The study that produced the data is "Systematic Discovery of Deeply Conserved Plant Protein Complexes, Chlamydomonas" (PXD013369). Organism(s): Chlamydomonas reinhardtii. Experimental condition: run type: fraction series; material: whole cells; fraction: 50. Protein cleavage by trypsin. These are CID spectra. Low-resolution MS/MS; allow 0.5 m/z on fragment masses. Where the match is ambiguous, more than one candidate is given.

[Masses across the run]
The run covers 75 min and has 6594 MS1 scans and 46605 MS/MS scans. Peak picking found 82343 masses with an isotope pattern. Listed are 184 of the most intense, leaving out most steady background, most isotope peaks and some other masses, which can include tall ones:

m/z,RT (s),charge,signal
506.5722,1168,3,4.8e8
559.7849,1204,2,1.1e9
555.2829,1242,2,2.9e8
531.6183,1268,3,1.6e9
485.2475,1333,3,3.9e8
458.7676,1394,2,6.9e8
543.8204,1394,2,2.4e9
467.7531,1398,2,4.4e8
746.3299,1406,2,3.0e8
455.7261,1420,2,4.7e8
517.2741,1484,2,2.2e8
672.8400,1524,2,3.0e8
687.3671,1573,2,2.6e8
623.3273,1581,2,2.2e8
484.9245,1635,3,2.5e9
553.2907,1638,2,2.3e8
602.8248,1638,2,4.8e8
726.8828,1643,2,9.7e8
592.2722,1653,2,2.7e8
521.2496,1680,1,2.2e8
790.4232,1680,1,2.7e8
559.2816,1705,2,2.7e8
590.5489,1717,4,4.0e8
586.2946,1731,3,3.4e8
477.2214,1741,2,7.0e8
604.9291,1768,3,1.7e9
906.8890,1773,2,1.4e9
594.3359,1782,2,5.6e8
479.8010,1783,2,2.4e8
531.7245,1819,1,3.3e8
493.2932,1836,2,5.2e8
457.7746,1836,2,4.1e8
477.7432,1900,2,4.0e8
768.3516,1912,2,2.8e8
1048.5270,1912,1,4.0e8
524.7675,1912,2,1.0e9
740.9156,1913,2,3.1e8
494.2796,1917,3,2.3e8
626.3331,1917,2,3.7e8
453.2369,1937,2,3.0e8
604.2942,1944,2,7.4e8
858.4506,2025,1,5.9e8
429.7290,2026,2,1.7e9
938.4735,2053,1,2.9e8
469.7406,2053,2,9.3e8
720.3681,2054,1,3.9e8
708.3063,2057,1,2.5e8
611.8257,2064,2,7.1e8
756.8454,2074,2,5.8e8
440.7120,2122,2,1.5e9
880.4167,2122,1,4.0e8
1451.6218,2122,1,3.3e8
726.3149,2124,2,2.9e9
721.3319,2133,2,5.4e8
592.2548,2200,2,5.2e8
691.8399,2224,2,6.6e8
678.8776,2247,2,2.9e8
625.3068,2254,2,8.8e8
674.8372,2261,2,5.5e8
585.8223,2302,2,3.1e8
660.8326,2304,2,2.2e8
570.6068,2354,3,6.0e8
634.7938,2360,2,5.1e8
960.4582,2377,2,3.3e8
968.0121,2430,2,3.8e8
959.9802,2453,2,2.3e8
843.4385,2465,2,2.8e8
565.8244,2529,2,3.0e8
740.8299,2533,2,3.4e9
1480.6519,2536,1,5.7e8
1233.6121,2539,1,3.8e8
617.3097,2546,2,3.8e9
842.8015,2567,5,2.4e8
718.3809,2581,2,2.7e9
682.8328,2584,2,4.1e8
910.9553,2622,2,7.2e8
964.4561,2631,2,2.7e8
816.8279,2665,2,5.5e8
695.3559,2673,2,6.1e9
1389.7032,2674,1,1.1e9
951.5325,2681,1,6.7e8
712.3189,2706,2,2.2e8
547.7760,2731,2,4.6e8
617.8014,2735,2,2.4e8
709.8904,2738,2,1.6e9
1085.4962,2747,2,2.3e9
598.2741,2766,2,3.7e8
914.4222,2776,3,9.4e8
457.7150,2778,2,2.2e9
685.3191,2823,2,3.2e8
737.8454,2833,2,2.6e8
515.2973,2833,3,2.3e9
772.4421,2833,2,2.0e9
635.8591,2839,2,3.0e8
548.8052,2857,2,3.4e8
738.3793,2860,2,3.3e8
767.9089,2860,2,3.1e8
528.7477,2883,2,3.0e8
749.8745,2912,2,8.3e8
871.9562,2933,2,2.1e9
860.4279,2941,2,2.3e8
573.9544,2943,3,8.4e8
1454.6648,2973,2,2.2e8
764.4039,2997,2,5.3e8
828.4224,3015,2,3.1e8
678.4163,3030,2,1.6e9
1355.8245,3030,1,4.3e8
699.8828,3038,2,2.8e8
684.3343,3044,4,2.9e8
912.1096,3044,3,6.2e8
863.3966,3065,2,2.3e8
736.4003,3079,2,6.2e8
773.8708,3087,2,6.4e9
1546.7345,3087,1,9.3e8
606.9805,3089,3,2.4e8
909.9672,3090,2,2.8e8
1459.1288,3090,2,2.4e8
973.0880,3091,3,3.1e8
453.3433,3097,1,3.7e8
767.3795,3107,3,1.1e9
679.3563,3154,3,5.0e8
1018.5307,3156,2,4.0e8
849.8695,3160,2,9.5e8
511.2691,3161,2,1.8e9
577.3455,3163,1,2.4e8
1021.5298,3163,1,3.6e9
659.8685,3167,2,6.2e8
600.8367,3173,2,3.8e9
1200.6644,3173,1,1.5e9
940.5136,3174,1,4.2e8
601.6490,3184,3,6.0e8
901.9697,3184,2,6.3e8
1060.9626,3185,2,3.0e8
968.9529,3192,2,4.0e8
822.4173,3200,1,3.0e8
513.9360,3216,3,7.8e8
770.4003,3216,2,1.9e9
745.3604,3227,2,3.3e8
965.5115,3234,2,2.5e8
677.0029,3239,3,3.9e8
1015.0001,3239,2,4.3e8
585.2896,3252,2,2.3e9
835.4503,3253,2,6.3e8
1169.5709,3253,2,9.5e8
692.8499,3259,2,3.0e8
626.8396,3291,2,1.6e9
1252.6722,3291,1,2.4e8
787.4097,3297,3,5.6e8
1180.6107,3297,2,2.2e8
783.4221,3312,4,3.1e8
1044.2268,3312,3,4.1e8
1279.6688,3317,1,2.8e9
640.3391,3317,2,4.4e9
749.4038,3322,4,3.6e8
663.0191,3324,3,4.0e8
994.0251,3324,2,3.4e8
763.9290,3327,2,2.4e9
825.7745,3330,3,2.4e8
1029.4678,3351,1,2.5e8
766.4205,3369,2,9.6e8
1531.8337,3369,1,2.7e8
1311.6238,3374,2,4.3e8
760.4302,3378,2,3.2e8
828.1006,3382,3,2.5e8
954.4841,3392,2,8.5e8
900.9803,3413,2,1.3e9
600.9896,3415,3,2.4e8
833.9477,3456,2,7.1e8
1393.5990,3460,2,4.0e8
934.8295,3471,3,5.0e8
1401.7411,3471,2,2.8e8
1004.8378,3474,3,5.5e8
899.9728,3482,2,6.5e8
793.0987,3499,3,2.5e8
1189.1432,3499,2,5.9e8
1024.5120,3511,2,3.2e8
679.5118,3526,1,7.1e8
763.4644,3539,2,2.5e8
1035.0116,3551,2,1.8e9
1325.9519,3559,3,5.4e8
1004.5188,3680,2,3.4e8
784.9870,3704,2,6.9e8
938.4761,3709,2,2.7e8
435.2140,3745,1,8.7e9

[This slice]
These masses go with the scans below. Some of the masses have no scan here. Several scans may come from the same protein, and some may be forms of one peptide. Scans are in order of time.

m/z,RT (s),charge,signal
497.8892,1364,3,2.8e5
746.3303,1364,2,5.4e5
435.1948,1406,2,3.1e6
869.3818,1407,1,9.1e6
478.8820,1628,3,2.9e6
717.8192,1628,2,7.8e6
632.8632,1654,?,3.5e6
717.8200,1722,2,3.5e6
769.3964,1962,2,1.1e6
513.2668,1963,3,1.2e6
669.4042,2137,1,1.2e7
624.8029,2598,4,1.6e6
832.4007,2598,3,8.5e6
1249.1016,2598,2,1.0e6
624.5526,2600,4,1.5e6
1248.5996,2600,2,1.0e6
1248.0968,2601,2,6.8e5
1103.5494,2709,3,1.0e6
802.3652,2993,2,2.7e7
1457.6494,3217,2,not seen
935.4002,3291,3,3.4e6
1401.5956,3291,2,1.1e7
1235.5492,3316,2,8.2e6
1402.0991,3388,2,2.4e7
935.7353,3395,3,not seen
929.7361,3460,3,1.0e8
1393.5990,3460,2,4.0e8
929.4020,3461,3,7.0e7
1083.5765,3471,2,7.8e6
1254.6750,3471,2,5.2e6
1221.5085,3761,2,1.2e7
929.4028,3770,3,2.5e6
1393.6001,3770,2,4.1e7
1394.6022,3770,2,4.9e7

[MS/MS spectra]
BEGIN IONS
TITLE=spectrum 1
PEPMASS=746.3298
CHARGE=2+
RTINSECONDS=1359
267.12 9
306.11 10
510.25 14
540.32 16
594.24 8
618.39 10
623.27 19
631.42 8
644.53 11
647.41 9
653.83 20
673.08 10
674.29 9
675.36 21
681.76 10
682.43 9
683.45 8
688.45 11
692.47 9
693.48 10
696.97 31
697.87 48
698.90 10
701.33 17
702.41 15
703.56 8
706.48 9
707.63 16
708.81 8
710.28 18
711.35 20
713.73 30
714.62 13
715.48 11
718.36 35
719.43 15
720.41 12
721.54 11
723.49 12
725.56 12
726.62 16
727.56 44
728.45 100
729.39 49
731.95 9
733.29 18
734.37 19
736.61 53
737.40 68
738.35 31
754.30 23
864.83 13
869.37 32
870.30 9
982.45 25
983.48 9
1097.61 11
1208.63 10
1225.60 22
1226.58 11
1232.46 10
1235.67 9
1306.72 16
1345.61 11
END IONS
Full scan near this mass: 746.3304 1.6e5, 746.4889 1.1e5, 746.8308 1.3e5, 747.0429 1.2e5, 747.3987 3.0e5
Putative peptide: HEQDLDC(cam)GGGYIK
Certainty: very high
Alternatives: nothing close
From: Calreticulin (Q9STD3)
Peak annotations:
594.24  y6
754.30  y7
869.37  y8
982.45  y9
1097.61  y10
1225.60  y11
267.12  b2
510.25  b4
623.27  b5
1232.46  b11
1345.61  b12
710.28  a6
737.40  p-H2O^2
870.30  y8 M+1
983.48  y9 M+1
1226.58  y11 M+1

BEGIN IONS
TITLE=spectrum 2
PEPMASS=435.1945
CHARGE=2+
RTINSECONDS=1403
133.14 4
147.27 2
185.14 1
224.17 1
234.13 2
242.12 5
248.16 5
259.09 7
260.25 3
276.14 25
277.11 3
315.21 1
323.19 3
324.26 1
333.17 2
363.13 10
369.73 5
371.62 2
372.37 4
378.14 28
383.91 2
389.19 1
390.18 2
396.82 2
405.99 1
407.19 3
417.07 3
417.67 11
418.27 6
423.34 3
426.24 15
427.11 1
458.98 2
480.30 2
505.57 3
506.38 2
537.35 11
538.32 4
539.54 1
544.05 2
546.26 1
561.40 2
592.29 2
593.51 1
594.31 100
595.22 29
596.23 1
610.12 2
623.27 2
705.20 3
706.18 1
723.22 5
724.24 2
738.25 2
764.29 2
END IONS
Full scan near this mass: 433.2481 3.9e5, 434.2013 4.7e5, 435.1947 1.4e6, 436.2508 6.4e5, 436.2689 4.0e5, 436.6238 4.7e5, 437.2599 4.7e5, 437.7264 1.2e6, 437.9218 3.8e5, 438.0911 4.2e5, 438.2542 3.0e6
Putative peptide: DC(cam)GGGYIK
Certainty: very high
Alternatives: nothing close
From: Calreticulin (Q9STD3)
Peak annotations:
147.27  y1
260.25  y2
423.34  y3
480.30  y4
537.35  y5
594.31  y6
378.14  y7^2
276.14  b2
333.17  b3
723.22  b7
259.09  b2-NH3
248.16  a2
426.24  p-H2O^2
538.32  y5 M+1
595.22  y6 M+1
724.24  b7 M+1

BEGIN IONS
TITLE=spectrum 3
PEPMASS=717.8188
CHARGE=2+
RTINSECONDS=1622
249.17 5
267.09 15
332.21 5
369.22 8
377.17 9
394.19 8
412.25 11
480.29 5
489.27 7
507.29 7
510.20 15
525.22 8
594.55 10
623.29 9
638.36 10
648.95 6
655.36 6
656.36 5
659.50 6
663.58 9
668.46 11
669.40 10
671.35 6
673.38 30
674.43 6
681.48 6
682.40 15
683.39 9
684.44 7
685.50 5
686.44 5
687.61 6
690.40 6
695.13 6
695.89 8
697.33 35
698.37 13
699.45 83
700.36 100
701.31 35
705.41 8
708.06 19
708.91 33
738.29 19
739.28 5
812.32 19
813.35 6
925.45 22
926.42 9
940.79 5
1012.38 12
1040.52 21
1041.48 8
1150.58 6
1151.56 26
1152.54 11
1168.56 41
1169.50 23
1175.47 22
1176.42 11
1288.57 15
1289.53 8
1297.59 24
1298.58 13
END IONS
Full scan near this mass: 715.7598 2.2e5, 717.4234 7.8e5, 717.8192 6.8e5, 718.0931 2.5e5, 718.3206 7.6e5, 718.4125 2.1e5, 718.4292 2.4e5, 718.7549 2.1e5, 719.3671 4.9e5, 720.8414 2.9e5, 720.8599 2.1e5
Relative to scan 1, this peptide measures about 57.02 Da lighter. The peaks in common include scan 1's b2, b4 and b5. Moved by the same mass: scan 1's b11 to 1175.47, b12 to 1288.57, y7 to 697.33, y8 to 812.32, y9 to 925.45.
Putative peptide: HEQDLDCGGGYIK
Certainty: very high
Alternatives: nothing close
From: Calreticulin (Q9STD3)
Peak annotations:
480.29  y4
697.33  y7
812.32  y8
925.45  y9
1040.52  y10
1168.56  y11
1297.59  y12
267.09  b2
510.20  b4
623.29  b5
738.29  b6
1012.38  b10
1175.47  b11
1288.57  b12
1150.58  y11-H2O
1151.56  y11-NH3
249.17  b2-H2O
377.17  b3-H2O
708.91  p-H2O^2
698.37  y7 M+1
739.28  b6 M+1
926.42  y9 M+1
1041.48  y10 M+1
1152.54  y11-NH3 M+1
1169.50  y11 M+1
1176.42  b11 M+1
1289.53  b12 M+1
1298.58  y12 M+1

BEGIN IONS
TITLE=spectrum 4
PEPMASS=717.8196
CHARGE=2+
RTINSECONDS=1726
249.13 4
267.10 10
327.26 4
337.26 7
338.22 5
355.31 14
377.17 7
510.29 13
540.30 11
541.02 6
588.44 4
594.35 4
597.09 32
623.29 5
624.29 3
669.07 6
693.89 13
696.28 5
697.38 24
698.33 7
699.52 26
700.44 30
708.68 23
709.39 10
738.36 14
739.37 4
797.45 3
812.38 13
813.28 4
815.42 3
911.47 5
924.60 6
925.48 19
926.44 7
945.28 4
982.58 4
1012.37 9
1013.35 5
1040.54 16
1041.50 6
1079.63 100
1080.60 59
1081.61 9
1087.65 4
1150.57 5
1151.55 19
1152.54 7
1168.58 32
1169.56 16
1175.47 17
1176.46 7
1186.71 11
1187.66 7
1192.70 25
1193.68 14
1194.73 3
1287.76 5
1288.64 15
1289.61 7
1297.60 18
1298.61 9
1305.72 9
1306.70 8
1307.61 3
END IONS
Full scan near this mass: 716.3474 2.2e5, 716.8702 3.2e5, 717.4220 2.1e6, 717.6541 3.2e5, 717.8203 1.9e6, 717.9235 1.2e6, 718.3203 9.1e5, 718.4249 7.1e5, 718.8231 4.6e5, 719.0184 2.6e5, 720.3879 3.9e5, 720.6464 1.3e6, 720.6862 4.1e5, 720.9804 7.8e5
The same precursor as scan 3, but 2 min later. Recurring here: that scan's b11, b12, y7, y8, y9, y10, y11 and y12.
Putative peptide: HEQDLDCGGGYIK
Certainty: very high
Alternatives: nothing close
From: Calreticulin (Q9STD3)
Peak annotations:
594.35  y6
697.38  y7
812.38  y8
925.48  y9
1040.54  y10
1168.58  y11
1297.60  y12
267.10  b2
510.29  b4
623.29  b5
738.36  b6
1012.37  b10
1175.47  b11
1288.64  b12
1150.57  y11-H2O
1151.55  y11-NH3
249.13  b2-H2O
377.17  b3-H2O
708.68  p-H2O^2
698.33  y7 M+1
739.37  b6 M+1
813.28  y8 M+1
926.44  y9 M+1
1013.35  b10 M+1
1041.50  y10 M+1
1152.54  y11-NH3 M+1
1169.56  y11 M+1
1176.46  b11 M+1
1289.61  b12 M+1
1298.61  y12 M+1

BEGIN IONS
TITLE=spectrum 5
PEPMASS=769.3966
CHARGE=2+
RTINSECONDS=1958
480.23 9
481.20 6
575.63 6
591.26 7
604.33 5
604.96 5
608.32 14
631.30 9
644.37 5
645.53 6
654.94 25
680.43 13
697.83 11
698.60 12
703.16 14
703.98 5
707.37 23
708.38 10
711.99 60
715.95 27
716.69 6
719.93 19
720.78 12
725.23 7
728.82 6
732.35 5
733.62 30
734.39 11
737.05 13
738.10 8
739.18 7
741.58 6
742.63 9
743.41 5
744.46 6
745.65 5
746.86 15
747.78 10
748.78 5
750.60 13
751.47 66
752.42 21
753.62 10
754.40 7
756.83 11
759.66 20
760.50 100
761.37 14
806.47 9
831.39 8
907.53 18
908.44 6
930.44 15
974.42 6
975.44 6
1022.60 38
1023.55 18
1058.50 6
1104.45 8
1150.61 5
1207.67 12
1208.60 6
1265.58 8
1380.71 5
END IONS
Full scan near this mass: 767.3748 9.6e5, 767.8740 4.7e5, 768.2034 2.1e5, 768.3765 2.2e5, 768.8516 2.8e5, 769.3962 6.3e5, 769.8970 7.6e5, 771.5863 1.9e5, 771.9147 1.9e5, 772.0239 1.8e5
Putative peptide: DNTGKDTVVQFSVK
Certainty: very high
Alternatives: nothing close
From: Calreticulin (Q9STD3)
Peak annotations:
480.23  y4
608.32  y5
707.37  y6
806.47  y7
907.53  y8
1022.60  y9
1150.61  y10
1207.67  y11
604.33  y11^2
654.94  y12^2
711.99  y13^2
631.30  b6
732.35  b7
831.39  b8
930.44  b9
1058.50  b10
591.26  y5-NH3
760.50  p-H2O^2
708.38  y6 M+1
908.44  y8 M+1
1023.55  y9 M+1
1208.60  y11 M+1

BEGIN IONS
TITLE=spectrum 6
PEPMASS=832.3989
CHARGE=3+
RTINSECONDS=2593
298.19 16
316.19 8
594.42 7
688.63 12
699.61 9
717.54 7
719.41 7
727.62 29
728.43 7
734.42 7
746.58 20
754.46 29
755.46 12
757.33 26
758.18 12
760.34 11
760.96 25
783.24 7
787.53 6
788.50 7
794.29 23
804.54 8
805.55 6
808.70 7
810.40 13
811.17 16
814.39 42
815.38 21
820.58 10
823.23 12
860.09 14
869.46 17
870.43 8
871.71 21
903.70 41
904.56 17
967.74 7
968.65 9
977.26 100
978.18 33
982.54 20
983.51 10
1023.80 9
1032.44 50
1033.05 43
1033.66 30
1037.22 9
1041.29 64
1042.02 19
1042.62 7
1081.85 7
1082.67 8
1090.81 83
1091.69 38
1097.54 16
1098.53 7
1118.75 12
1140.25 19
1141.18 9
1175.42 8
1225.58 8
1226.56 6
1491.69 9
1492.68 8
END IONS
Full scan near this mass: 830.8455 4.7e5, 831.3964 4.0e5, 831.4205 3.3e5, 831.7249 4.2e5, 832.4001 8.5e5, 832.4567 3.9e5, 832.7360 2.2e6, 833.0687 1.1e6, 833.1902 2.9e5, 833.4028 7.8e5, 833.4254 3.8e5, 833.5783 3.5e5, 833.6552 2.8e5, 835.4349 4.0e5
Compared with scan 1, the neutral mass is about 1003.53 Da heavier. Recurring here: that scan's y6, y7, y8, y9, y10 and y11.
Putative peptide: DTVVQFSVKHEQDLDC(cam)GGGYIK
Certainty: very high
Alternatives: nothing close
From: Calreticulin (Q9STD3)
Peak annotations:
594.42  y6
754.46  y7
869.46  y8
982.54  y9
1097.54  y10
1225.58  y11
1491.69  y13
746.58  y13^2
810.40  y14^2
860.09  y15^2
903.70  y16^2
977.26  y17^2
1041.29  y18^2
1090.81  y19^2
727.62  y19^3
1140.25  y20^2
794.29  y21^3
316.19  b3
757.33  b13^2
814.39  b14^2
871.71  b15^2
1037.22  b19^2
1118.75  b20^2
1175.42  b21^2
755.46  y7 M+1
870.43  y8 M+1
983.51  y9 M+1
1098.53  y10 M+1
1226.56  y11 M+1
1492.68  y13 M+1

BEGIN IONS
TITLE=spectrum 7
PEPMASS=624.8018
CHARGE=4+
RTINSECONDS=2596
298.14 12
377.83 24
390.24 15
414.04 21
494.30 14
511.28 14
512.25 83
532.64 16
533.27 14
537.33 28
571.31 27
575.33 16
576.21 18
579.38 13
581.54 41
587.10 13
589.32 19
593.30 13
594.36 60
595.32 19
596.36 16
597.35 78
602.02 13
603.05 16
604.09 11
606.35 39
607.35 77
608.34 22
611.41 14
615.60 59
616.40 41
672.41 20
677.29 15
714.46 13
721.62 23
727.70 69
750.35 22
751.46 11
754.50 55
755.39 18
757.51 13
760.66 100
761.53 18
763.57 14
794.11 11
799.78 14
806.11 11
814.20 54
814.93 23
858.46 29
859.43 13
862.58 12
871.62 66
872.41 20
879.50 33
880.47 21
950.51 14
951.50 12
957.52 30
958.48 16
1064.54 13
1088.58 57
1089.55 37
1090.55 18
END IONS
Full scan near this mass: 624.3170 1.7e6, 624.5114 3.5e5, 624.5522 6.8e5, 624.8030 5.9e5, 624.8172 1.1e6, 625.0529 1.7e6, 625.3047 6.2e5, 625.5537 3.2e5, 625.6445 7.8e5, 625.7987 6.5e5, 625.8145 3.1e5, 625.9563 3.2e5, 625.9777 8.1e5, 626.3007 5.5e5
Putative peptide: DTVVQFSVKHEQDLDC(cam)GGGYIK via the M+1 peak
Certainty: very high
Alternatives: nothing close
From: Calreticulin (Q9STD3)
Peak annotations:
537.33  y5
594.36  y6
754.50  y7
377.83  y7^2
727.70  y19^3
760.66  y20^3
571.31  b10^2
757.51  b13^2
814.20  b14^2
871.62  b15^2
581.54  b15^3
672.41  b6-H2O
858.46  b8-H2O
862.58  b15-H2O^2
298.14  b3-H2O or y6^2
595.32  y6 M+1
755.39  y7 M+1
859.43  b8-H2O M+1

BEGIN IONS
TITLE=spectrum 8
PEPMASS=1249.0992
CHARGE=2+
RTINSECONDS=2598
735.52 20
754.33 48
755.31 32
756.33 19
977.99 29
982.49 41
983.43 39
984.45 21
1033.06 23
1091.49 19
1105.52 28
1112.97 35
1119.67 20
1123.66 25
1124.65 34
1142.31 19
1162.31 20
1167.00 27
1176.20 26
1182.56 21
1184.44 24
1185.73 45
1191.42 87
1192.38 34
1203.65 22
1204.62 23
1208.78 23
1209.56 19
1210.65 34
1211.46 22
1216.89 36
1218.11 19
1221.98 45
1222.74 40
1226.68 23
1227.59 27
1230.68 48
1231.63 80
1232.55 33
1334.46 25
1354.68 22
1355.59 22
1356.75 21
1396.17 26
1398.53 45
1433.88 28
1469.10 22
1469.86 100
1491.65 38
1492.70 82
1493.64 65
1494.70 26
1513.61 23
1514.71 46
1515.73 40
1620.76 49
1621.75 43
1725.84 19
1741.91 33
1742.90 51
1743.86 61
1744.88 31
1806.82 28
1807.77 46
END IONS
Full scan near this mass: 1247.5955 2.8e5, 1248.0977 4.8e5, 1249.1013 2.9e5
Putative peptide: DTVVQFSVKHEQ(deam)DLDC(cam)GGGYIK via the M+1 peak
Certainty: moderate
Alternatives: nothing close
From: Calreticulin (Q9STD3), if the peptide is right
Peak annotations:
754.33  y7
982.49  y9
1226.68  y11
1355.59  y12
1492.70  y13
1620.76  y14
1806.82  y16
1091.49  y19^2
1191.42  y21^2
1514.71  b13
1742.90  b15
1123.66  b10-H2O
1124.65  b10-NH3
1725.84  b15-NH3
1356.75  y12 M+1
1493.64  y13 M+1
1515.73  b13 M+1
1621.75  y14 M+1
1743.86  b15 M+1

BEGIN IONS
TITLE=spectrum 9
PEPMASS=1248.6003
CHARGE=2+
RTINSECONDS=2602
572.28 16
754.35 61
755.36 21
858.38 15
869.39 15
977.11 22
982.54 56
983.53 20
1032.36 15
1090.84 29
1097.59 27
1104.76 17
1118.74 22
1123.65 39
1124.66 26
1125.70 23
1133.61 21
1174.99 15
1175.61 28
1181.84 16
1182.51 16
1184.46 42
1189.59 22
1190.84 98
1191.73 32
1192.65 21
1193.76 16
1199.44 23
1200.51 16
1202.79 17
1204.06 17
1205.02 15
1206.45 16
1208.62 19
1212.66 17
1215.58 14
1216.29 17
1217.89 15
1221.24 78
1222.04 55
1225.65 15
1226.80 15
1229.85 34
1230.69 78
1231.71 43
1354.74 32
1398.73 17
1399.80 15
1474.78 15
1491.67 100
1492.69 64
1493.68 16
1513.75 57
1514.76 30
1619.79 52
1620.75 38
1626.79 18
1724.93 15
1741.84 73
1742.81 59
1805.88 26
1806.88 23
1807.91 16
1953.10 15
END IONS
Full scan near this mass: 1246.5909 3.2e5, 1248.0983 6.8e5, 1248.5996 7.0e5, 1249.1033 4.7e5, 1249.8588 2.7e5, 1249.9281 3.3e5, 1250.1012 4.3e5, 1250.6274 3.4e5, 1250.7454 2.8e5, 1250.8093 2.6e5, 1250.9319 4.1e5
Putative peptide: DTVVQFSVKHEQDLDC(cam)GGGYIK via the M+1 peak
Certainty: very high
Alternatives: nothing close
From: Calreticulin (Q9STD3)
Peak annotations:
754.35  y7
869.39  y8
982.54  y9
1097.59  y10
1225.65  y11
1354.74  y12
1491.67  y13
1619.79  y14
1805.88  y16
977.11  y17^2
1090.84  y19^2
1190.84  y21^2
1398.73  b12
1513.75  b13
1626.79  b14
1741.84  b15
1118.74  b20^2
1208.62  y11-NH3
858.38  b8-H2O
1123.65  b10-H2O
1724.93  b15-NH3
755.36  y7 M+1
983.53  y9 M+1
1399.80  b12 M+1
1492.69  y13 M+1
1514.76  b13 M+1
1620.75  y14 M+1
1742.81  b15 M+1
1806.88  y16 M+1

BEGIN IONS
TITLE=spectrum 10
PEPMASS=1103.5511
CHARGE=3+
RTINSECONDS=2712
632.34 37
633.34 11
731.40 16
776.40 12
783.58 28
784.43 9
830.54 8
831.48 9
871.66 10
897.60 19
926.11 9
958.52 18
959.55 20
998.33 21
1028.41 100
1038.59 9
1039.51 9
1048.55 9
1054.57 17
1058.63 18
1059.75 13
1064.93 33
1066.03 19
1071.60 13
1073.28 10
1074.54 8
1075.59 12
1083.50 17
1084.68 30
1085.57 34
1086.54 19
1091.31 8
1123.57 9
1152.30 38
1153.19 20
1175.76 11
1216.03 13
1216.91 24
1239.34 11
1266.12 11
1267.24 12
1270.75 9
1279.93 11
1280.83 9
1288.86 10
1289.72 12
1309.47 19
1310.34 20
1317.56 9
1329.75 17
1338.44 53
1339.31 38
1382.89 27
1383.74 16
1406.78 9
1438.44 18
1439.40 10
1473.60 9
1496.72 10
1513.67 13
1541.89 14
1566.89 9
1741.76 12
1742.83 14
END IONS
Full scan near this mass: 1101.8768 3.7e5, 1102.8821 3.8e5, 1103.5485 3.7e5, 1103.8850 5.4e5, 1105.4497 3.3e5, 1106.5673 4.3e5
Putative peptide: DTVVQFSVKHEQDLDC(cam)GGGYIKVVPATSEK via the M+2 peak
Certainty: very high
Alternatives: nothing close
From: Calreticulin (Q9STD3)
Peak annotations:
632.34  y6
731.40  y7
830.54  y8
958.52  y9
1071.60  y10
783.58  y15^2
897.60  y17^2
1083.50  y20^2
1152.30  y21^2
1216.03  y22^2
1266.12  y23^2
1309.47  y24^2
1382.89  y25^2
1064.93  y29^3
1270.75  b11
1513.67  b13
1741.76  b15
871.66  b15^2
1239.34  b22^2
1288.86  b23^2
1338.44  b24^2
1123.57  b10-H2O
1028.41  b19-H2O^2 or b19-NH3^2
1054.57  y10-NH3 or b29^3
1496.72  b13-NH3 or y27^2
633.34  y6 M+1
1742.83  b15 M+1

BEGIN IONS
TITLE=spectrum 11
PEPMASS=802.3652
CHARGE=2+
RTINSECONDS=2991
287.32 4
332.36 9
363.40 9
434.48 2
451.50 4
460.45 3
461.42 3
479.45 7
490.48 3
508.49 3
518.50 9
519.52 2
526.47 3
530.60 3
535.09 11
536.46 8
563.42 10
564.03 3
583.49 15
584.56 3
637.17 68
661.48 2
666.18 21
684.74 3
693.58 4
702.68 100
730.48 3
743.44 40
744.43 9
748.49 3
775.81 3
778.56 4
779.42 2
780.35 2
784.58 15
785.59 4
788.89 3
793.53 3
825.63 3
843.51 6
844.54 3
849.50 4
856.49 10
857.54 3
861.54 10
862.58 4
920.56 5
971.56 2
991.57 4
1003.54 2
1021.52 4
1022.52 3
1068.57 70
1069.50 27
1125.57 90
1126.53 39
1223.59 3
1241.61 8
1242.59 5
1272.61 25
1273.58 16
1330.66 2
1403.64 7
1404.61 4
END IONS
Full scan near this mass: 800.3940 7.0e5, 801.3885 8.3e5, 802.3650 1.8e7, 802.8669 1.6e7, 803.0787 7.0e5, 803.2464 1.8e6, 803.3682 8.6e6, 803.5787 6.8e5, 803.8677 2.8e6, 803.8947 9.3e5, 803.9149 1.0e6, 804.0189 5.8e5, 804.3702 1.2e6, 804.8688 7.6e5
Putative peptide: SIMFGPDIC(cam)GYSTR
Certainty: very high
Alternatives: nothing close
From: Calreticulin (Q9STD3)
Peak annotations:
363.40  y3
526.47  y4
583.49  y5
743.44  y6
856.49  y7
971.56  y8
1068.57  y9
535.09  y9^2
1125.57  y10
563.42  y10^2
1272.61  y11
637.17  y11^2
1403.64  y12
702.68  y12^2
332.36  b3
479.45  b4
536.46  b5
748.49  b7
861.54  b8
1021.52  b9
1241.61  b11
461.42  b4-H2O
518.50  b5-H2O
730.48  b7-H2O
843.51  b8-H2O
1003.54  b9-H2O
1223.59  b11-H2O
793.53  p-H2O^2
519.52  b5-H2O M+1
584.56  y5 M+1
744.43  y6 M+1
844.54  b8-H2O M+1
857.54  y7 M+1
862.58  b8 M+1
1022.52  b9 M+1
1069.50  y9 M+1
1126.53  y10 M+1
1242.59  b11 M+1
1273.58  y11 M+1
1404.61  y12 M+1

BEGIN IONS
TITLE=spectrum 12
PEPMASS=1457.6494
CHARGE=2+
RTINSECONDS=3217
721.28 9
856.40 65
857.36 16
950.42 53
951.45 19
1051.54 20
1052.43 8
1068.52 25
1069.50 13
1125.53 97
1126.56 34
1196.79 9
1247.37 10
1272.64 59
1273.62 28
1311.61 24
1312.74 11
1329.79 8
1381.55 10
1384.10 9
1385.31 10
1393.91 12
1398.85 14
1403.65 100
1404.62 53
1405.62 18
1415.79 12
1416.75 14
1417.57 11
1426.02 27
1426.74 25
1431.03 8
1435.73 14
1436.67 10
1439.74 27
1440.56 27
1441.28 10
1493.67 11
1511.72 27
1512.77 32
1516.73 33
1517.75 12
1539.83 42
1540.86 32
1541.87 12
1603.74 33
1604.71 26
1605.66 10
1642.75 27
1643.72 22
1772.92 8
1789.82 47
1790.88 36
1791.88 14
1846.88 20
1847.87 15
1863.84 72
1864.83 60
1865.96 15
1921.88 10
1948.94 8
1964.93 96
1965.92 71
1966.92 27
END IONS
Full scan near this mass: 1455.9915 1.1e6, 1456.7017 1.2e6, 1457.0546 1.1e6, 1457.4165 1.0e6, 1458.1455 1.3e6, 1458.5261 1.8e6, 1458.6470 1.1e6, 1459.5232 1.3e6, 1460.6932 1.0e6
Compared with scan 11, this peptide measures about 1310.57 Da heavier. Recurring here: that scan's y7, y9, y10, y11 and y12. Moved by the same mass: scan 11's b3 to 1642.75 (b15 here), b4 to 1789.82 (b16 here), b5 to 1846.88 (b17 here).
Putative peptide: KQMGEFGGDTPYSIMFGPDIC(cam)GYSTR
Certainty: high
Alternatives: nothing close
From: Calreticulin (Q9STD3)
Peak annotations:
856.40  y7
1068.52  y9
1125.53  y10
1272.64  y11
1403.65  y12
1516.73  y13
1603.74  y14
1863.84  y16
1964.93  y17
1329.79  y24^2
1393.91  y25^2
721.28  b6
950.42  b9
1051.54  b10
1311.61  b12
1511.72  b14
1642.75  b15
1789.82  b16
1846.88  b17
1381.55  b13-NH3
1493.67  b14-H2O
1772.92  b16-NH3
857.36  y7 M+1
951.45  b9 M+1
1052.43  b10 M+1
1069.50  y9 M+1
1126.56  y10 M+1
1273.62  y11 M+1
1312.74  b12 M+1
1404.62  y12 M+1
1517.75  y13 M+1
1604.71  y14 M+1
1643.72  b15 M+1
1790.88  b16 M+1
1847.87  b17 M+1
1864.83  y16 M+1
1965.92  y17 M+1

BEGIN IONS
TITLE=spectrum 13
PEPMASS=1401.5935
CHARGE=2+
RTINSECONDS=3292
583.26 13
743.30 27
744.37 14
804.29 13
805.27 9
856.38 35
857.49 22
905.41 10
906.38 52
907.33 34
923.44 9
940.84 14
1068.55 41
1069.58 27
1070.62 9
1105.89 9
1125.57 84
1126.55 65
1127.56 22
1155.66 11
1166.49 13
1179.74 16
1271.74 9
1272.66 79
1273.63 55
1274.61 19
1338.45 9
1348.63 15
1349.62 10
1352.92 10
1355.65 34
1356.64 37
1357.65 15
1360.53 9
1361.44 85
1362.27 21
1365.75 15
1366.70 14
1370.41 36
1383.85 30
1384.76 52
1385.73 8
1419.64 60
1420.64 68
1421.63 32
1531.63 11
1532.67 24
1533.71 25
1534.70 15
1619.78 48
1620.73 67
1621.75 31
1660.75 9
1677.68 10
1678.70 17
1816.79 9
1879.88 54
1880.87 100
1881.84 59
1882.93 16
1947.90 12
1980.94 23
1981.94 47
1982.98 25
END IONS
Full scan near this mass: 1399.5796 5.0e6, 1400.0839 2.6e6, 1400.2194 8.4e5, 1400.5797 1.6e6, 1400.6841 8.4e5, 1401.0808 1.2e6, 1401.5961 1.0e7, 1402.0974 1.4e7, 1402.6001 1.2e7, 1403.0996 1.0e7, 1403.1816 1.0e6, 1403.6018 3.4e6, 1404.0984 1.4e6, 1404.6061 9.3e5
Against scan 12, the neutral mass is about 112.11 Da lighter. The peaks in common include that scan's y7, y9, y10 and y11. Moved by the same mass: that scan's b16 to 1677.68 (b15 here).
Putative peptide: QMGEFGGDTPYSIM(ox)FGPDIC(cam)GYSTR
Certainty: very high
Alternatives: nothing close
From: Calreticulin (Q9STD3)
Peak annotations:
583.26  y5
743.30  y6
856.38  y7
1068.55  y9
1125.57  y10
1272.66  y11
1419.64  y12
1532.67  y13
1619.78  y14
1879.88  y16
1980.94  y17
1105.89  y20^2
923.44  b9
1677.68  b15
804.29  b8-H2O
905.41  b9-H2O
906.38  b9-NH3
1166.49  b11-NH3
1660.75  b15-NH3
744.37  y6 M+1
857.49  y7 M+1
907.33  b9-NH3 M+1
1069.58  y9 M+1
1126.55  y10 M+1
1273.63  y11 M+1
1533.71  y13 M+1

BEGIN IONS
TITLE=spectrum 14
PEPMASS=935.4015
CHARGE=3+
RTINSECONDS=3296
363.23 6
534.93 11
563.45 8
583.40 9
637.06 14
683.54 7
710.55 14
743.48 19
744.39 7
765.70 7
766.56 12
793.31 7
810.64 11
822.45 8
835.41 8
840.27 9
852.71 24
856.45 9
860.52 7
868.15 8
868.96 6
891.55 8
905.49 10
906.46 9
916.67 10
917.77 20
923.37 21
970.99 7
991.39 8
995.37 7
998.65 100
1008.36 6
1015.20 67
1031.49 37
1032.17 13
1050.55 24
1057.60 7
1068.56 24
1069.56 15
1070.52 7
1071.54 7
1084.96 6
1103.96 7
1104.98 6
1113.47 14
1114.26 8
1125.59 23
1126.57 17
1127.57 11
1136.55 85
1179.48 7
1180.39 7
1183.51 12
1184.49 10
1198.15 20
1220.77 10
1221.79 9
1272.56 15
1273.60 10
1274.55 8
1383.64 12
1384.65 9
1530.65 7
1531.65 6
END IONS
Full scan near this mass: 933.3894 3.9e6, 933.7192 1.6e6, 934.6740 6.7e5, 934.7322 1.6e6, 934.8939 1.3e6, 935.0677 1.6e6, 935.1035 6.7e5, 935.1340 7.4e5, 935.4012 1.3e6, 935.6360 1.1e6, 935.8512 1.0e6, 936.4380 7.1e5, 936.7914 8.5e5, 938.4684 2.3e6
Putative peptide: QMGEFGGDTPYSIM(ox)FGPDIC(cam)GYSTR via the M+2 peak
Certainty: very high
Alternatives: nothing close
From: Calreticulin (Q9STD3)
Peak annotations:
363.23  y3
583.40  y5
743.48  y6
856.45  y7
1068.56  y9
534.93  y9^2
1125.59  y10
563.45  y10^2
1272.56  y11
637.06  y11^2
710.55  y12^2
810.64  y14^2
822.45  b8
923.37  b9
1183.51  b11
1383.64  b13
1530.65  b14
868.15  b16^2
916.67  b17^2
1220.77  b22^2
1050.55  y9-H2O
683.54  b13-H2O^2
744.39  y6 M+1
1069.56  y9 M+1
1126.57  y10 M+1
1184.49  b11 M+1
1273.60  y11 M+1
1384.65  b13 M+1
1531.65  b14 M+1

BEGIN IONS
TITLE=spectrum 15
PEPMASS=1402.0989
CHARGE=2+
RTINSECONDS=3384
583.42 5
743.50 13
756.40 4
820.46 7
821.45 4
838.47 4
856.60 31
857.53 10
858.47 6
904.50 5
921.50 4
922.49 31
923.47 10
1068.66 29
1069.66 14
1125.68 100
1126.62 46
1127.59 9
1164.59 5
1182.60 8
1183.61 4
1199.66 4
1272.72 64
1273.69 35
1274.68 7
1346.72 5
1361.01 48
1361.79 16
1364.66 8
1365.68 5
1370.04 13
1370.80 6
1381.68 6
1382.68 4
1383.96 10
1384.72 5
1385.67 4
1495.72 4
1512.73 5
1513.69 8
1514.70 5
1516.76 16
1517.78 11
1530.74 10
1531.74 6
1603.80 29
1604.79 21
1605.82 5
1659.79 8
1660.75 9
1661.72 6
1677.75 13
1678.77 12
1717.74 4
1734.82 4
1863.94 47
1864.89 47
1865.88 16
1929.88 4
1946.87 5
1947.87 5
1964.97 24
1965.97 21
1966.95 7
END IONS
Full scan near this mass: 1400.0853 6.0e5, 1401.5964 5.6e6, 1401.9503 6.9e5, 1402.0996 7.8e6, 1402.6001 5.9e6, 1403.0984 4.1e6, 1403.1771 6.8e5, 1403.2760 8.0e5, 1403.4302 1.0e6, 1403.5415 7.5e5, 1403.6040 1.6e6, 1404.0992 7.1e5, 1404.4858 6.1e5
Putative peptide: QM(ox)GEFGGDTPYSIMFGPDIC(cam)GYSTR via the M+1 peak
Certainty: high
Alternatives: nothing close
From: Calreticulin (Q9STD3)
Peak annotations:
583.42  y5
743.50  y6
856.60  y7
1068.66  y9
1125.68  y10
1272.72  y11
1516.76  y13
1603.80  y14
1863.94  y16
1964.97  y17
1199.66  b11
1530.74  b14
1677.75  b15
1734.82  b16
1946.87  b18
820.46  b8-H2O
921.50  b9-H2O
922.49  b9-NH3
1182.60  b11-NH3
1381.68  b13-H2O
1512.73  b14-H2O
1513.69  b14-NH3
1659.79  b15-H2O
1717.74  b16-NH3
1929.88  b18-NH3
857.53  y7 M+1
923.47  b9-NH3 M+1
1069.66  y9 M+1
1126.62  y10 M+1
1183.61  b11-NH3 M+1
1273.69  y11 M+1
1514.70  b14-NH3 M+1
1517.78  y13 M+1
1531.74  b14 M+1
1604.79  y14 M+1
1678.77  b15 M+1
1864.89  y16 M+1
1965.97  y17 M+1

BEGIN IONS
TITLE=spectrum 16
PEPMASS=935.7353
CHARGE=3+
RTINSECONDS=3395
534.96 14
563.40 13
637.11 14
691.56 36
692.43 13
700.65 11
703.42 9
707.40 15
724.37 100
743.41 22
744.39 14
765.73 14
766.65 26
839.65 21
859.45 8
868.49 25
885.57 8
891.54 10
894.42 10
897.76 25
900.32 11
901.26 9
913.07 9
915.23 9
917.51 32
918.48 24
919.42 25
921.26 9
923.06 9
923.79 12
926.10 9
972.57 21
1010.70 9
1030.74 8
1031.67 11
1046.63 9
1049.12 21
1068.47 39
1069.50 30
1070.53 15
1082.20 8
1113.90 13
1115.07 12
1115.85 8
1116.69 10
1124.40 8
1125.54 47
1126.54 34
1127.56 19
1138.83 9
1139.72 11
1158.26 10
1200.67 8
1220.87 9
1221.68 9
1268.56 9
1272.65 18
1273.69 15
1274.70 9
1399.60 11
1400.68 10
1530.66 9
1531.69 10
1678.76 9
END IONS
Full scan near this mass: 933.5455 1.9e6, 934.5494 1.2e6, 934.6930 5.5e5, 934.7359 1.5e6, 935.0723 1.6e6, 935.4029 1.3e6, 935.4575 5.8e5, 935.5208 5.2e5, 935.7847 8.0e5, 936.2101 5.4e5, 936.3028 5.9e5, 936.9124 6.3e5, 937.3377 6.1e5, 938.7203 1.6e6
Putative peptide: QM(ox)GEFGGDTPYSIMFGPDIC(cam)GYSTR via the M+3 peak
Certainty: low
Alternatives: QMGEFGGDTPYSIM(ox)FGPDIC(cam)GYSTR via the M+3 peak, very low
These differ only in where the modification sits.
From: Calreticulin (Q9STD3), if the peptide is right
Peak annotations for the leading candidate:
743.41  y6
1068.47  y9
534.96  y9^2
1125.54  y10
563.40  y10^2
1272.65  y11
637.11  y11^2
1399.60  b13
700.65  b13^2
1530.66  b14
765.73  b14^2
839.65  b15^2
1030.74  b19^2
1220.87  b22^2
1268.56  b12-H2O
691.56  b13-H2O^2
1069.50  y9 M+1
1126.54  y10 M+1
1273.69  y11 M+1
1400.68  b13 M+1

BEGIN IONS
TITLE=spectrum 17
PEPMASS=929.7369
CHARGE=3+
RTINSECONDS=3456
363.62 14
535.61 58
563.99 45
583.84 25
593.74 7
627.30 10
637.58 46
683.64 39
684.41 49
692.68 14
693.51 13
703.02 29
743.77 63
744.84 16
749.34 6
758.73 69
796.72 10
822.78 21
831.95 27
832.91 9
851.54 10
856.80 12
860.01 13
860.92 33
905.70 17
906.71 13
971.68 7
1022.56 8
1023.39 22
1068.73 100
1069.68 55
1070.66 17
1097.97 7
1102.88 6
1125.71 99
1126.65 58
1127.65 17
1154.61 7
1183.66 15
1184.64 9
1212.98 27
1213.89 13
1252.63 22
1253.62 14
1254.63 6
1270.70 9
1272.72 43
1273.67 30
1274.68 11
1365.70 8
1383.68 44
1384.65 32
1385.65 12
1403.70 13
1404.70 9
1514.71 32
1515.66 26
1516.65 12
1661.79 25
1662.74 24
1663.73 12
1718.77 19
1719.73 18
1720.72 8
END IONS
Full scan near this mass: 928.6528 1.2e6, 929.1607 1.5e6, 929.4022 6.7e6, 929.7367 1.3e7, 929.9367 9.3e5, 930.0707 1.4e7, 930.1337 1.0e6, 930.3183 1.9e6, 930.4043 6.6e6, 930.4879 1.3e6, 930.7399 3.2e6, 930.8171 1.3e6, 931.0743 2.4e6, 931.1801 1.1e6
Putative peptide: QMGEFGGDTPYSIMFGPDIC(cam)GYSTR via the M+1 peak
Certainty: very high
Alternatives: nothing close
From: Calreticulin (Q9STD3)
Peak annotations:
743.77  y6
971.68  y8
1068.73  y9
1125.71  y10
1272.72  y11
1403.70  y12
1097.97  y20^2
1183.66  b11
1270.70  b12
1383.68  b13
692.68  b13^2
1514.71  b14
1661.79  b15
1718.77  b16
860.01  b16^2
1022.56  b19^2
1102.88  b20^2
1212.98  b22^2
1252.63  b12-H2O
1365.70  b13-H2O
683.64  b13-H2O^2
744.84  y6 M+1
1069.68  y9 M+1
1126.65  y10 M+1
1184.64  b11 M+1
1253.62  b12-H2O M+1
1273.67  y11 M+1
1384.65  b13 M+1
1404.70  y12 M+1
1515.66  b14 M+1
1662.74  b15 M+1
1719.73  b16 M+1

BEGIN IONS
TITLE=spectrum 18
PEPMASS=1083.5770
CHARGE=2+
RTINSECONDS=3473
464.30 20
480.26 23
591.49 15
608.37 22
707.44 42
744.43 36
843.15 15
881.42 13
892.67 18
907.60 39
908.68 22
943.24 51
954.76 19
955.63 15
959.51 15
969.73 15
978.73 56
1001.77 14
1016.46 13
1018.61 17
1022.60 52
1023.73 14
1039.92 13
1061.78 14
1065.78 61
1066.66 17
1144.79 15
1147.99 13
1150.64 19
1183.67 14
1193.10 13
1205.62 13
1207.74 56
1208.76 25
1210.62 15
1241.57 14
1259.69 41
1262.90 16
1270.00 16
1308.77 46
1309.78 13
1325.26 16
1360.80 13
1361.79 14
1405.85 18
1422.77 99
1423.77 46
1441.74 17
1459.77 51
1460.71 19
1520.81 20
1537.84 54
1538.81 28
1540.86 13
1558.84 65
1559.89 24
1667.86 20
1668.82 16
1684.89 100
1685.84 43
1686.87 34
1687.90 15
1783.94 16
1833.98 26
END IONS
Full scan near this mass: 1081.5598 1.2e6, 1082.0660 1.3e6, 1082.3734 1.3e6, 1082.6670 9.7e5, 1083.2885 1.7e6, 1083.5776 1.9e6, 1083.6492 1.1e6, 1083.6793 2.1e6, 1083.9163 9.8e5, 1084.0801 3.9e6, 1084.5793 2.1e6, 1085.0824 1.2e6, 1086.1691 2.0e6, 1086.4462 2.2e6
Relative to scan 5, this peptide measures about 628.36 Da heavier. The peaks in common include scan 5's y4, y5, y6, y8, y9, y10 and y11. Shifted by that mass: that scan's b6 to 1259.69 (b12 here), b7 to 1360.80 (b13 here), b8 to 1459.77 (b14 here), b9 to 1558.84 (b15 here).
Putative peptide: PLATVFDNTGKDTVVQFSVK
Certainty: very high
Alternatives: nothing close
From: Calreticulin (Q9STD3)
Peak annotations:
480.26  y4
608.37  y5
707.44  y6
907.60  y8
1022.60  y9
1150.64  y10
1207.74  y11
1308.77  y12
1422.77  y13
1537.84  y14
1684.89  y15
843.15  y15^2
1783.94  y16
892.67  y16^2
943.24  y17^2
978.73  y18^2
744.43  b7
959.51  b9
1016.46  b10
1259.69  b12
1360.80  b13
1459.77  b14
1558.84  b15
1833.98  b17
1405.85  y13-NH3
1520.81  y14-NH3
1667.86  y15-NH3
969.73  y18-H2O^2
464.30  b5-H2O
1241.57  b12-H2O
1441.74  b14-H2O
1540.86  b15-H2O
908.68  y8 M+1
1023.73  y9 M+1
1208.76  y11 M+1
1309.78  y12 M+1
1423.77  y13 M+1
1460.71  b14 M+1
1538.81  y14 M+1
1559.89  b15 M+1
1668.82  y15-NH3 M+1
1685.84  y15 M+1

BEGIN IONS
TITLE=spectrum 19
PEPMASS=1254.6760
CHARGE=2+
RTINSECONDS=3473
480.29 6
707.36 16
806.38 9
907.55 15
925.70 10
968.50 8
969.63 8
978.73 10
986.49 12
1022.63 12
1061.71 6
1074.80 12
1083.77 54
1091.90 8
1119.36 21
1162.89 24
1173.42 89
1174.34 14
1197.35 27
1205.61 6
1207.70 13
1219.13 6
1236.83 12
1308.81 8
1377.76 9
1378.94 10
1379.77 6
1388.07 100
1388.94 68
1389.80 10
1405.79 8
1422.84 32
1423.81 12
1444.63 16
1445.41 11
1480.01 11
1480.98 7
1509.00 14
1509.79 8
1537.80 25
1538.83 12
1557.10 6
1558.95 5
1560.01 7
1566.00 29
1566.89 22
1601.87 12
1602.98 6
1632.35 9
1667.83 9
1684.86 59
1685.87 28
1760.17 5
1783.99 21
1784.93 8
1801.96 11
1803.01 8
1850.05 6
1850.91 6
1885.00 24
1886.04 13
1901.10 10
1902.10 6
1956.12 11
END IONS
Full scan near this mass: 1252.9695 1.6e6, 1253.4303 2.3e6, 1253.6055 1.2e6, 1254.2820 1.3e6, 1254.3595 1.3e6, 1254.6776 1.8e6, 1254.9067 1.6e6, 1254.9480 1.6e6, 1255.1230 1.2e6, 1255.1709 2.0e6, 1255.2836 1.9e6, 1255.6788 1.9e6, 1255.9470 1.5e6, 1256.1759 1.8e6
Against scan 18, this peptide measures about 342.20 Da heavier. The two peak together, so the shorter may have broken off the longer in the ion source. Shared peaks include scan 18's y9, y11, y12, y13, y14, y15, y16 and y18^2. Moved by the same mass: scan 18's b12 to 1601.87 (b16 here), b14 to 1801.96 (b18 here), b15 to 1901.10 (b19 here).
Putative peptide: AISAPLATVFDNTGKDTVVQFSVK
Certainty: very high
Alternatives: nothing close
From: Calreticulin (Q9STD3)
Peak annotations:
480.29  y4
907.55  y8
1022.63  y9
1207.70  y11
1308.81  y12
1422.84  y13
1537.80  y14
1684.86  y15
1783.99  y16
1885.00  y17
1956.12  y18
978.73  y18^2
1083.77  y20^2
1119.36  y21^2
1162.89  y22^2
1219.13  y23^2
1601.87  b16
1801.96  b18
1901.10  b19
1405.79  y13-NH3
1667.83  y15-NH3
1074.80  y20-H2O^2
707.36  y6 or b8-H2O
806.38  y7 or b9-H2O
1423.81  y13 M+1
1538.83  y14 M+1
1602.98  b16 M+1
1803.01  b18 M+1
1886.04  y17 M+1
1902.10  b19 M+1

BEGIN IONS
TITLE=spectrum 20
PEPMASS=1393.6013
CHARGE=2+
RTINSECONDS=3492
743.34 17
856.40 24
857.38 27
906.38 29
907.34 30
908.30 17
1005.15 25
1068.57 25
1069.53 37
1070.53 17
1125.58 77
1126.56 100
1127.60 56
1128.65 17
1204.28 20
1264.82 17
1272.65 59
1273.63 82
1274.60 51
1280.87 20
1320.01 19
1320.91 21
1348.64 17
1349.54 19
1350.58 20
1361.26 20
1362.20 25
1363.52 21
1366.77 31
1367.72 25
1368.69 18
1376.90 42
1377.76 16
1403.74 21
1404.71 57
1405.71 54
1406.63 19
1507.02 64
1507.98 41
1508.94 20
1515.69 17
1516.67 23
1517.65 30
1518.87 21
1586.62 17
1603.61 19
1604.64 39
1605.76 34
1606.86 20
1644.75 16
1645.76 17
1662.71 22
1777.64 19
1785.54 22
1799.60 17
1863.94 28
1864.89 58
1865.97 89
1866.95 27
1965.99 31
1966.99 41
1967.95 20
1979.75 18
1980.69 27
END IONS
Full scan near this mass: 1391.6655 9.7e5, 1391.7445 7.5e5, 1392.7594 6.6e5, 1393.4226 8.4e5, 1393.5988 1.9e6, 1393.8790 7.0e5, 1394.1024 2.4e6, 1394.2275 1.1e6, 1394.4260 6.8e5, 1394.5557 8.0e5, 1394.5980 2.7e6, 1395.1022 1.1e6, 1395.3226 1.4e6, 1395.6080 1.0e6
Compared with scan 13, the neutral mass is about 15.98 Da lighter. The peaks in common include that scan's y6, y7, y9, y10 and y11. Shifted by that mass: that scan's y12 to 1403.74, y13 to 1516.67, y14 to 1603.61, y16 to 1863.94.
Putative peptide: QMGEFGGDTPYSIMFGPDIC(cam)GYSTR
Certainty: high
Alternatives: nothing close
From: Calreticulin (Q9STD3)
Peak annotations:
743.34  y6
856.40  y7
1068.57  y9
1125.58  y10
1272.65  y11
1403.74  y12
1516.67  y13
1603.61  y14
1863.94  y16
906.38  b9-NH3
1644.75  b15-NH3
1645.76  b15-NH3 M+1

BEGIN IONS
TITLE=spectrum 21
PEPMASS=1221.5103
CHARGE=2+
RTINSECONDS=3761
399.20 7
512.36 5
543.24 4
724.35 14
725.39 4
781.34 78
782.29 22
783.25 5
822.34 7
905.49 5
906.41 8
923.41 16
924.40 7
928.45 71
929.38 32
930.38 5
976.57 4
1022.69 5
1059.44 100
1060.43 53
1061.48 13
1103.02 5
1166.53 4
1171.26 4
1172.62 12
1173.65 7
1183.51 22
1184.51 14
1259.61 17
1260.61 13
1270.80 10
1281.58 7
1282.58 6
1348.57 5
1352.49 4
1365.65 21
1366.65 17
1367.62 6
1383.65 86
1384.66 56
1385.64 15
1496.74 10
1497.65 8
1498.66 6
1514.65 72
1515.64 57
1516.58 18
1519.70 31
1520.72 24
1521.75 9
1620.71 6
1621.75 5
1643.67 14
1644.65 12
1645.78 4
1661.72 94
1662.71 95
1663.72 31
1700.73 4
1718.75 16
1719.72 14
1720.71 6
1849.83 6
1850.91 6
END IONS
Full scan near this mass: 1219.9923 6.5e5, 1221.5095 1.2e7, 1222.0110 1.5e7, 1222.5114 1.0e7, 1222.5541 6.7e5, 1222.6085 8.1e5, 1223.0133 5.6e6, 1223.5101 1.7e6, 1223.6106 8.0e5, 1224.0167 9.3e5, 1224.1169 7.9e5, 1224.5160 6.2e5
Compared with scan 20, this peptide measures about 344.18 Da lighter. Moved by the same mass: that scan's y6 to 399.20 (y3 here), y7 to 512.36 (y4 here), y9 to 724.35 (y6 here), y10 to 781.34 (y7 here), y11 to 928.45 (y8 here).
Putative peptide: QMGEFGGDTPYSIMFGPDIC(cam)GY
Certainty: very high
Alternatives: nothing close
From: Calreticulin (Q9STD3)
Peak annotations:
399.20  y3
512.36  y4
724.35  y6
781.34  y7
928.45  y8
1059.44  y9
1172.62  y10
1259.61  y11
1519.70  y13
1620.71  y14
1849.83  y17
822.34  b8
923.41  b9
1183.51  b11
1383.65  b13
1514.65  b14
1661.72  b15
1718.75  b16
905.49  b9-H2O
906.41  b9-NH3
1166.53  b11-NH3
1365.65  b13-H2O
1496.74  b14-H2O
1643.67  b15-H2O
1700.73  b16-H2O
725.39  y6 M+1
782.29  y7 M+1
924.40  b9 M+1
929.38  y8 M+1
1060.43  y9 M+1
1173.65  y10 M+1
1184.51  b11 M+1
1260.61  y11 M+1
1366.65  b13-H2O M+1
1384.66  b13 M+1
1515.64  b14 M+1
1520.72  y13 M+1
1621.75  y14 M+1
1644.65  b15-H2O M+1
1662.71  b15 M+1
1719.72  b16 M+1
1850.91  y17 M+1

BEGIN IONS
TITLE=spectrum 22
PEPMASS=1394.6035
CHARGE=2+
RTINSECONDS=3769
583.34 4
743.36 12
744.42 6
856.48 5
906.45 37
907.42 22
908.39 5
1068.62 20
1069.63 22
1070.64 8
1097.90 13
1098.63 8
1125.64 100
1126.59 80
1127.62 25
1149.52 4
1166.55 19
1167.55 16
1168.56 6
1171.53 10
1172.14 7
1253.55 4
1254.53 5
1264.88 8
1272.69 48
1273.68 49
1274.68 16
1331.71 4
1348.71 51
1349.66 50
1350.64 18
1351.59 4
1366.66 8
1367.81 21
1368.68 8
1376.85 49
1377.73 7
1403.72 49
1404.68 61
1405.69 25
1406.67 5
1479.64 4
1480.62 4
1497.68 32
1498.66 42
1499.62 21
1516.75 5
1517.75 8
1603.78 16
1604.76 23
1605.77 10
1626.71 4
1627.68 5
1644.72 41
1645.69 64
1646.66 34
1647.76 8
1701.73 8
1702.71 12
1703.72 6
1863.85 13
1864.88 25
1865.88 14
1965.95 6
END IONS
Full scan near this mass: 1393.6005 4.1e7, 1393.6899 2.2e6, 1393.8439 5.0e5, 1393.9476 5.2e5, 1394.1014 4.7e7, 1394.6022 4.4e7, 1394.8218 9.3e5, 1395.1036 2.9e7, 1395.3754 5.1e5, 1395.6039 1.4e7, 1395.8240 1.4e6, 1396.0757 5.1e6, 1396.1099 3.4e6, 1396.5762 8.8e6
Putative peptide: QMGEFGGDTPYSIMFGPDIC(cam)GYSTR via the M+2 peak
Certainty: moderate
Alternatives: Q(deam)MGEFGGDTPYSIMFGPDIC(cam)GYSTR via the M+1 peak, very low
A deamidated peptide is hard to tell from a heavier isotope of the unmodified one.
From: Calreticulin (Q9STD3)
Peak annotations for the leading candidate:
583.34  y5
743.36  y6
856.48  y7
1068.62  y9
1125.64  y10
1272.69  y11
1403.72  y12
1516.75  y13
1603.78  y14
1863.85  y16
1097.90  y20^2
1254.53  y11-H2O
906.45  b9-NH3
1166.55  b11-NH3
1253.55  b12-NH3
1366.66  b13-NH3
1497.68  b14-NH3
1644.72  b15-NH3
1701.73  b16-NH3
744.42  y6 M+1
907.42  b9-NH3 M+1
1126.59  y10 M+1
1167.55  b11-NH3 M+1

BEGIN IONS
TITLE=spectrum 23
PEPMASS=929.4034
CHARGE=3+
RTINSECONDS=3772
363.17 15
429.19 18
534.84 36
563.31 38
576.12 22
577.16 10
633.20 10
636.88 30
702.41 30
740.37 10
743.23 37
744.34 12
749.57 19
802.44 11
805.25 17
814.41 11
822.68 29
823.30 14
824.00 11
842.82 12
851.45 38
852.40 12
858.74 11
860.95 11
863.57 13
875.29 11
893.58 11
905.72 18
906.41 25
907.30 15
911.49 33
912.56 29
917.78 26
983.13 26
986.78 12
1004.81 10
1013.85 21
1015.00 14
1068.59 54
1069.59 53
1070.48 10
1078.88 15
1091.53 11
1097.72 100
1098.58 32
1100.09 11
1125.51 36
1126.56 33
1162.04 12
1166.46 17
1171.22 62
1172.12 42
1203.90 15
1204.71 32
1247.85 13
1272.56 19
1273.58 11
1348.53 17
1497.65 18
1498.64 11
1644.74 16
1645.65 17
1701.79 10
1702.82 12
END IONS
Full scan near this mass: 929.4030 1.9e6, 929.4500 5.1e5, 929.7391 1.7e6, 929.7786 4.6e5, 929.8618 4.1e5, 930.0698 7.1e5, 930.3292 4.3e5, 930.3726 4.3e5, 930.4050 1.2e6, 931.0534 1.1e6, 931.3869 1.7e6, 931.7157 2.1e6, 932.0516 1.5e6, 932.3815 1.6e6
The same neutral mass as scan 20, at another charge, but 5 min later. The peaks in common include scan 20's y6, y9, y10 and y11.
Putative peptide: QMGEFGGDTPYSIMFGPDIC(cam)GYSTR
Certainty: high
Alternatives: nothing close
From: Calreticulin (Q9STD3)
Peak annotations:
363.17  y3
743.23  y6
1068.59  y9
534.84  y9^2
1125.51  y10
563.31  y10^2
1272.56  y11
636.88  y11^2
702.41  y12^2
802.44  y14^2
983.13  y17^2
1097.72  y20^2
1171.22  y21^2
1162.04  y21-H2O^2
633.20  b6-NH3
805.25  b8-NH3
906.41  b9-NH3
1166.46  b11-NH3
429.19  b4-NH3 or y7^2
744.34  y6 M+1
907.30  b9-NH3 M+1
1273.58  y11 M+1

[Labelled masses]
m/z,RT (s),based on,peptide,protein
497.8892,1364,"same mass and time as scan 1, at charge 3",HEQDLDC(cam)GGGYIK,Calreticulin (Q9STD3)
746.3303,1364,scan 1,HEQDLDC(cam)GGGYIK,Calreticulin (Q9STD3)
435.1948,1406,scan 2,DC(cam)GGGYIK,Calreticulin (Q9STD3)
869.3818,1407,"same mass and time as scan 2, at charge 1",DC(cam)GGGYIK,Calreticulin (Q9STD3)
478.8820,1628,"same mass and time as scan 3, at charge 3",HEQDLDCGGGYIK,Calreticulin (Q9STD3)
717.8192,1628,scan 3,HEQDLDCGGGYIK,Calreticulin (Q9STD3)
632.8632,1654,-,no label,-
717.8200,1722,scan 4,HEQDLDCGGGYIK,Calreticulin (Q9STD3)
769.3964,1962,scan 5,DNTGKDTVVQFSVK,Calreticulin (Q9STD3)
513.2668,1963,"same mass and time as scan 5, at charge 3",DNTGKDTVVQFSVK,Calreticulin (Q9STD3)
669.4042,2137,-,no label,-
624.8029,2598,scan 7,DTVVQFSVKHEQDLDC(cam)GGGYIK via the M+1 peak,Calreticulin (Q9STD3)
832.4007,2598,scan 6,DTVVQFSVKHEQDLDC(cam)GGGYIK,Calreticulin (Q9STD3)
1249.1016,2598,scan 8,DTVVQFSVKHEQ(deam)DLDC(cam)GGGYIK via the M+1 peak (uncertain),"Calreticulin (Q9STD3), if the peptide is right"
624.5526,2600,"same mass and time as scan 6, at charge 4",DTVVQFSVKHEQDLDC(cam)GGGYIK,Calreticulin (Q9STD3)
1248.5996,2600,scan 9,DTVVQFSVKHEQDLDC(cam)GGGYIK via the M+1 peak,Calreticulin (Q9STD3)
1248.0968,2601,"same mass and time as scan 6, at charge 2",DTVVQFSVKHEQDLDC(cam)GGGYIK,Calreticulin (Q9STD3)
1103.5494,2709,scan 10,DTVVQFSVKHEQDLDC(cam)GGGYIKVVPATSEK via the M+2 peak,Calreticulin (Q9STD3)
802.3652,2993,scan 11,SIMFGPDIC(cam)GYSTR,Calreticulin (Q9STD3)
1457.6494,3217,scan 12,KQMGEFGGDTPYSIMFGPDIC(cam)GYSTR,Calreticulin (Q9STD3)
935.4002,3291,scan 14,QMGEFGGDTPYSIM(ox)FGPDIC(cam)GYSTR via the M+2 peak,Calreticulin (Q9STD3)
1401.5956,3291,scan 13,QMGEFGGDTPYSIM(ox)FGPDIC(cam)GYSTR,Calreticulin (Q9STD3)
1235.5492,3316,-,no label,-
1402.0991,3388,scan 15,QM(ox)GEFGGDTPYSIMFGPDIC(cam)GYSTR via the M+1 peak,Calreticulin (Q9STD3)
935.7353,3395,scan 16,QM(ox)GEFGGDTPYSIMFGPDIC(cam)GYSTR via the M+3 peak (only a guess),"Calreticulin (Q9STD3), if the peptide is right"
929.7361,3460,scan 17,QMGEFGGDTPYSIMFGPDIC(cam)GYSTR via the M+1 peak,Calreticulin (Q9STD3)
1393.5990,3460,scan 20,QMGEFGGDTPYSIMFGPDIC(cam)GYSTR,Calreticulin (Q9STD3)
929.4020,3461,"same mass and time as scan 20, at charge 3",QMGEFGGDTPYSIMFGPDIC(cam)GYSTR,Calreticulin (Q9STD3)
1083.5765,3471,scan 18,PLATVFDNTGKDTVVQFSVK,Calreticulin (Q9STD3)
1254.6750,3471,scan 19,AISAPLATVFDNTGKDTVVQFSVK,Calreticulin (Q9STD3)
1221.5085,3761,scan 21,QMGEFGGDTPYSIMFGPDIC(cam)GY,Calreticulin (Q9STD3)
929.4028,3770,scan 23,QMGEFGGDTPYSIMFGPDIC(cam)GYSTR,Calreticulin (Q9STD3)
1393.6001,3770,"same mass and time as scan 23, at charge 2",QMGEFGGDTPYSIMFGPDIC(cam)GYSTR,Calreticulin (Q9STD3)
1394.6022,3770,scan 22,QMGEFGGDTPYSIMFGPDIC(cam)GYSTR via the M+2 peak (uncertain),Calreticulin (Q9STD3)

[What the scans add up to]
- Scans 1, 2, 3, 4, 5, 6, 7, 9, 10, 11, 12, 13, 14, 15, 17, 18, 19, 20, 21, 22 and 23: 11 peptides of Calreticulin (Q9STD3). These scans cover residues 76-145 of its 420 residues. Scans 8 and 16 may belong here too.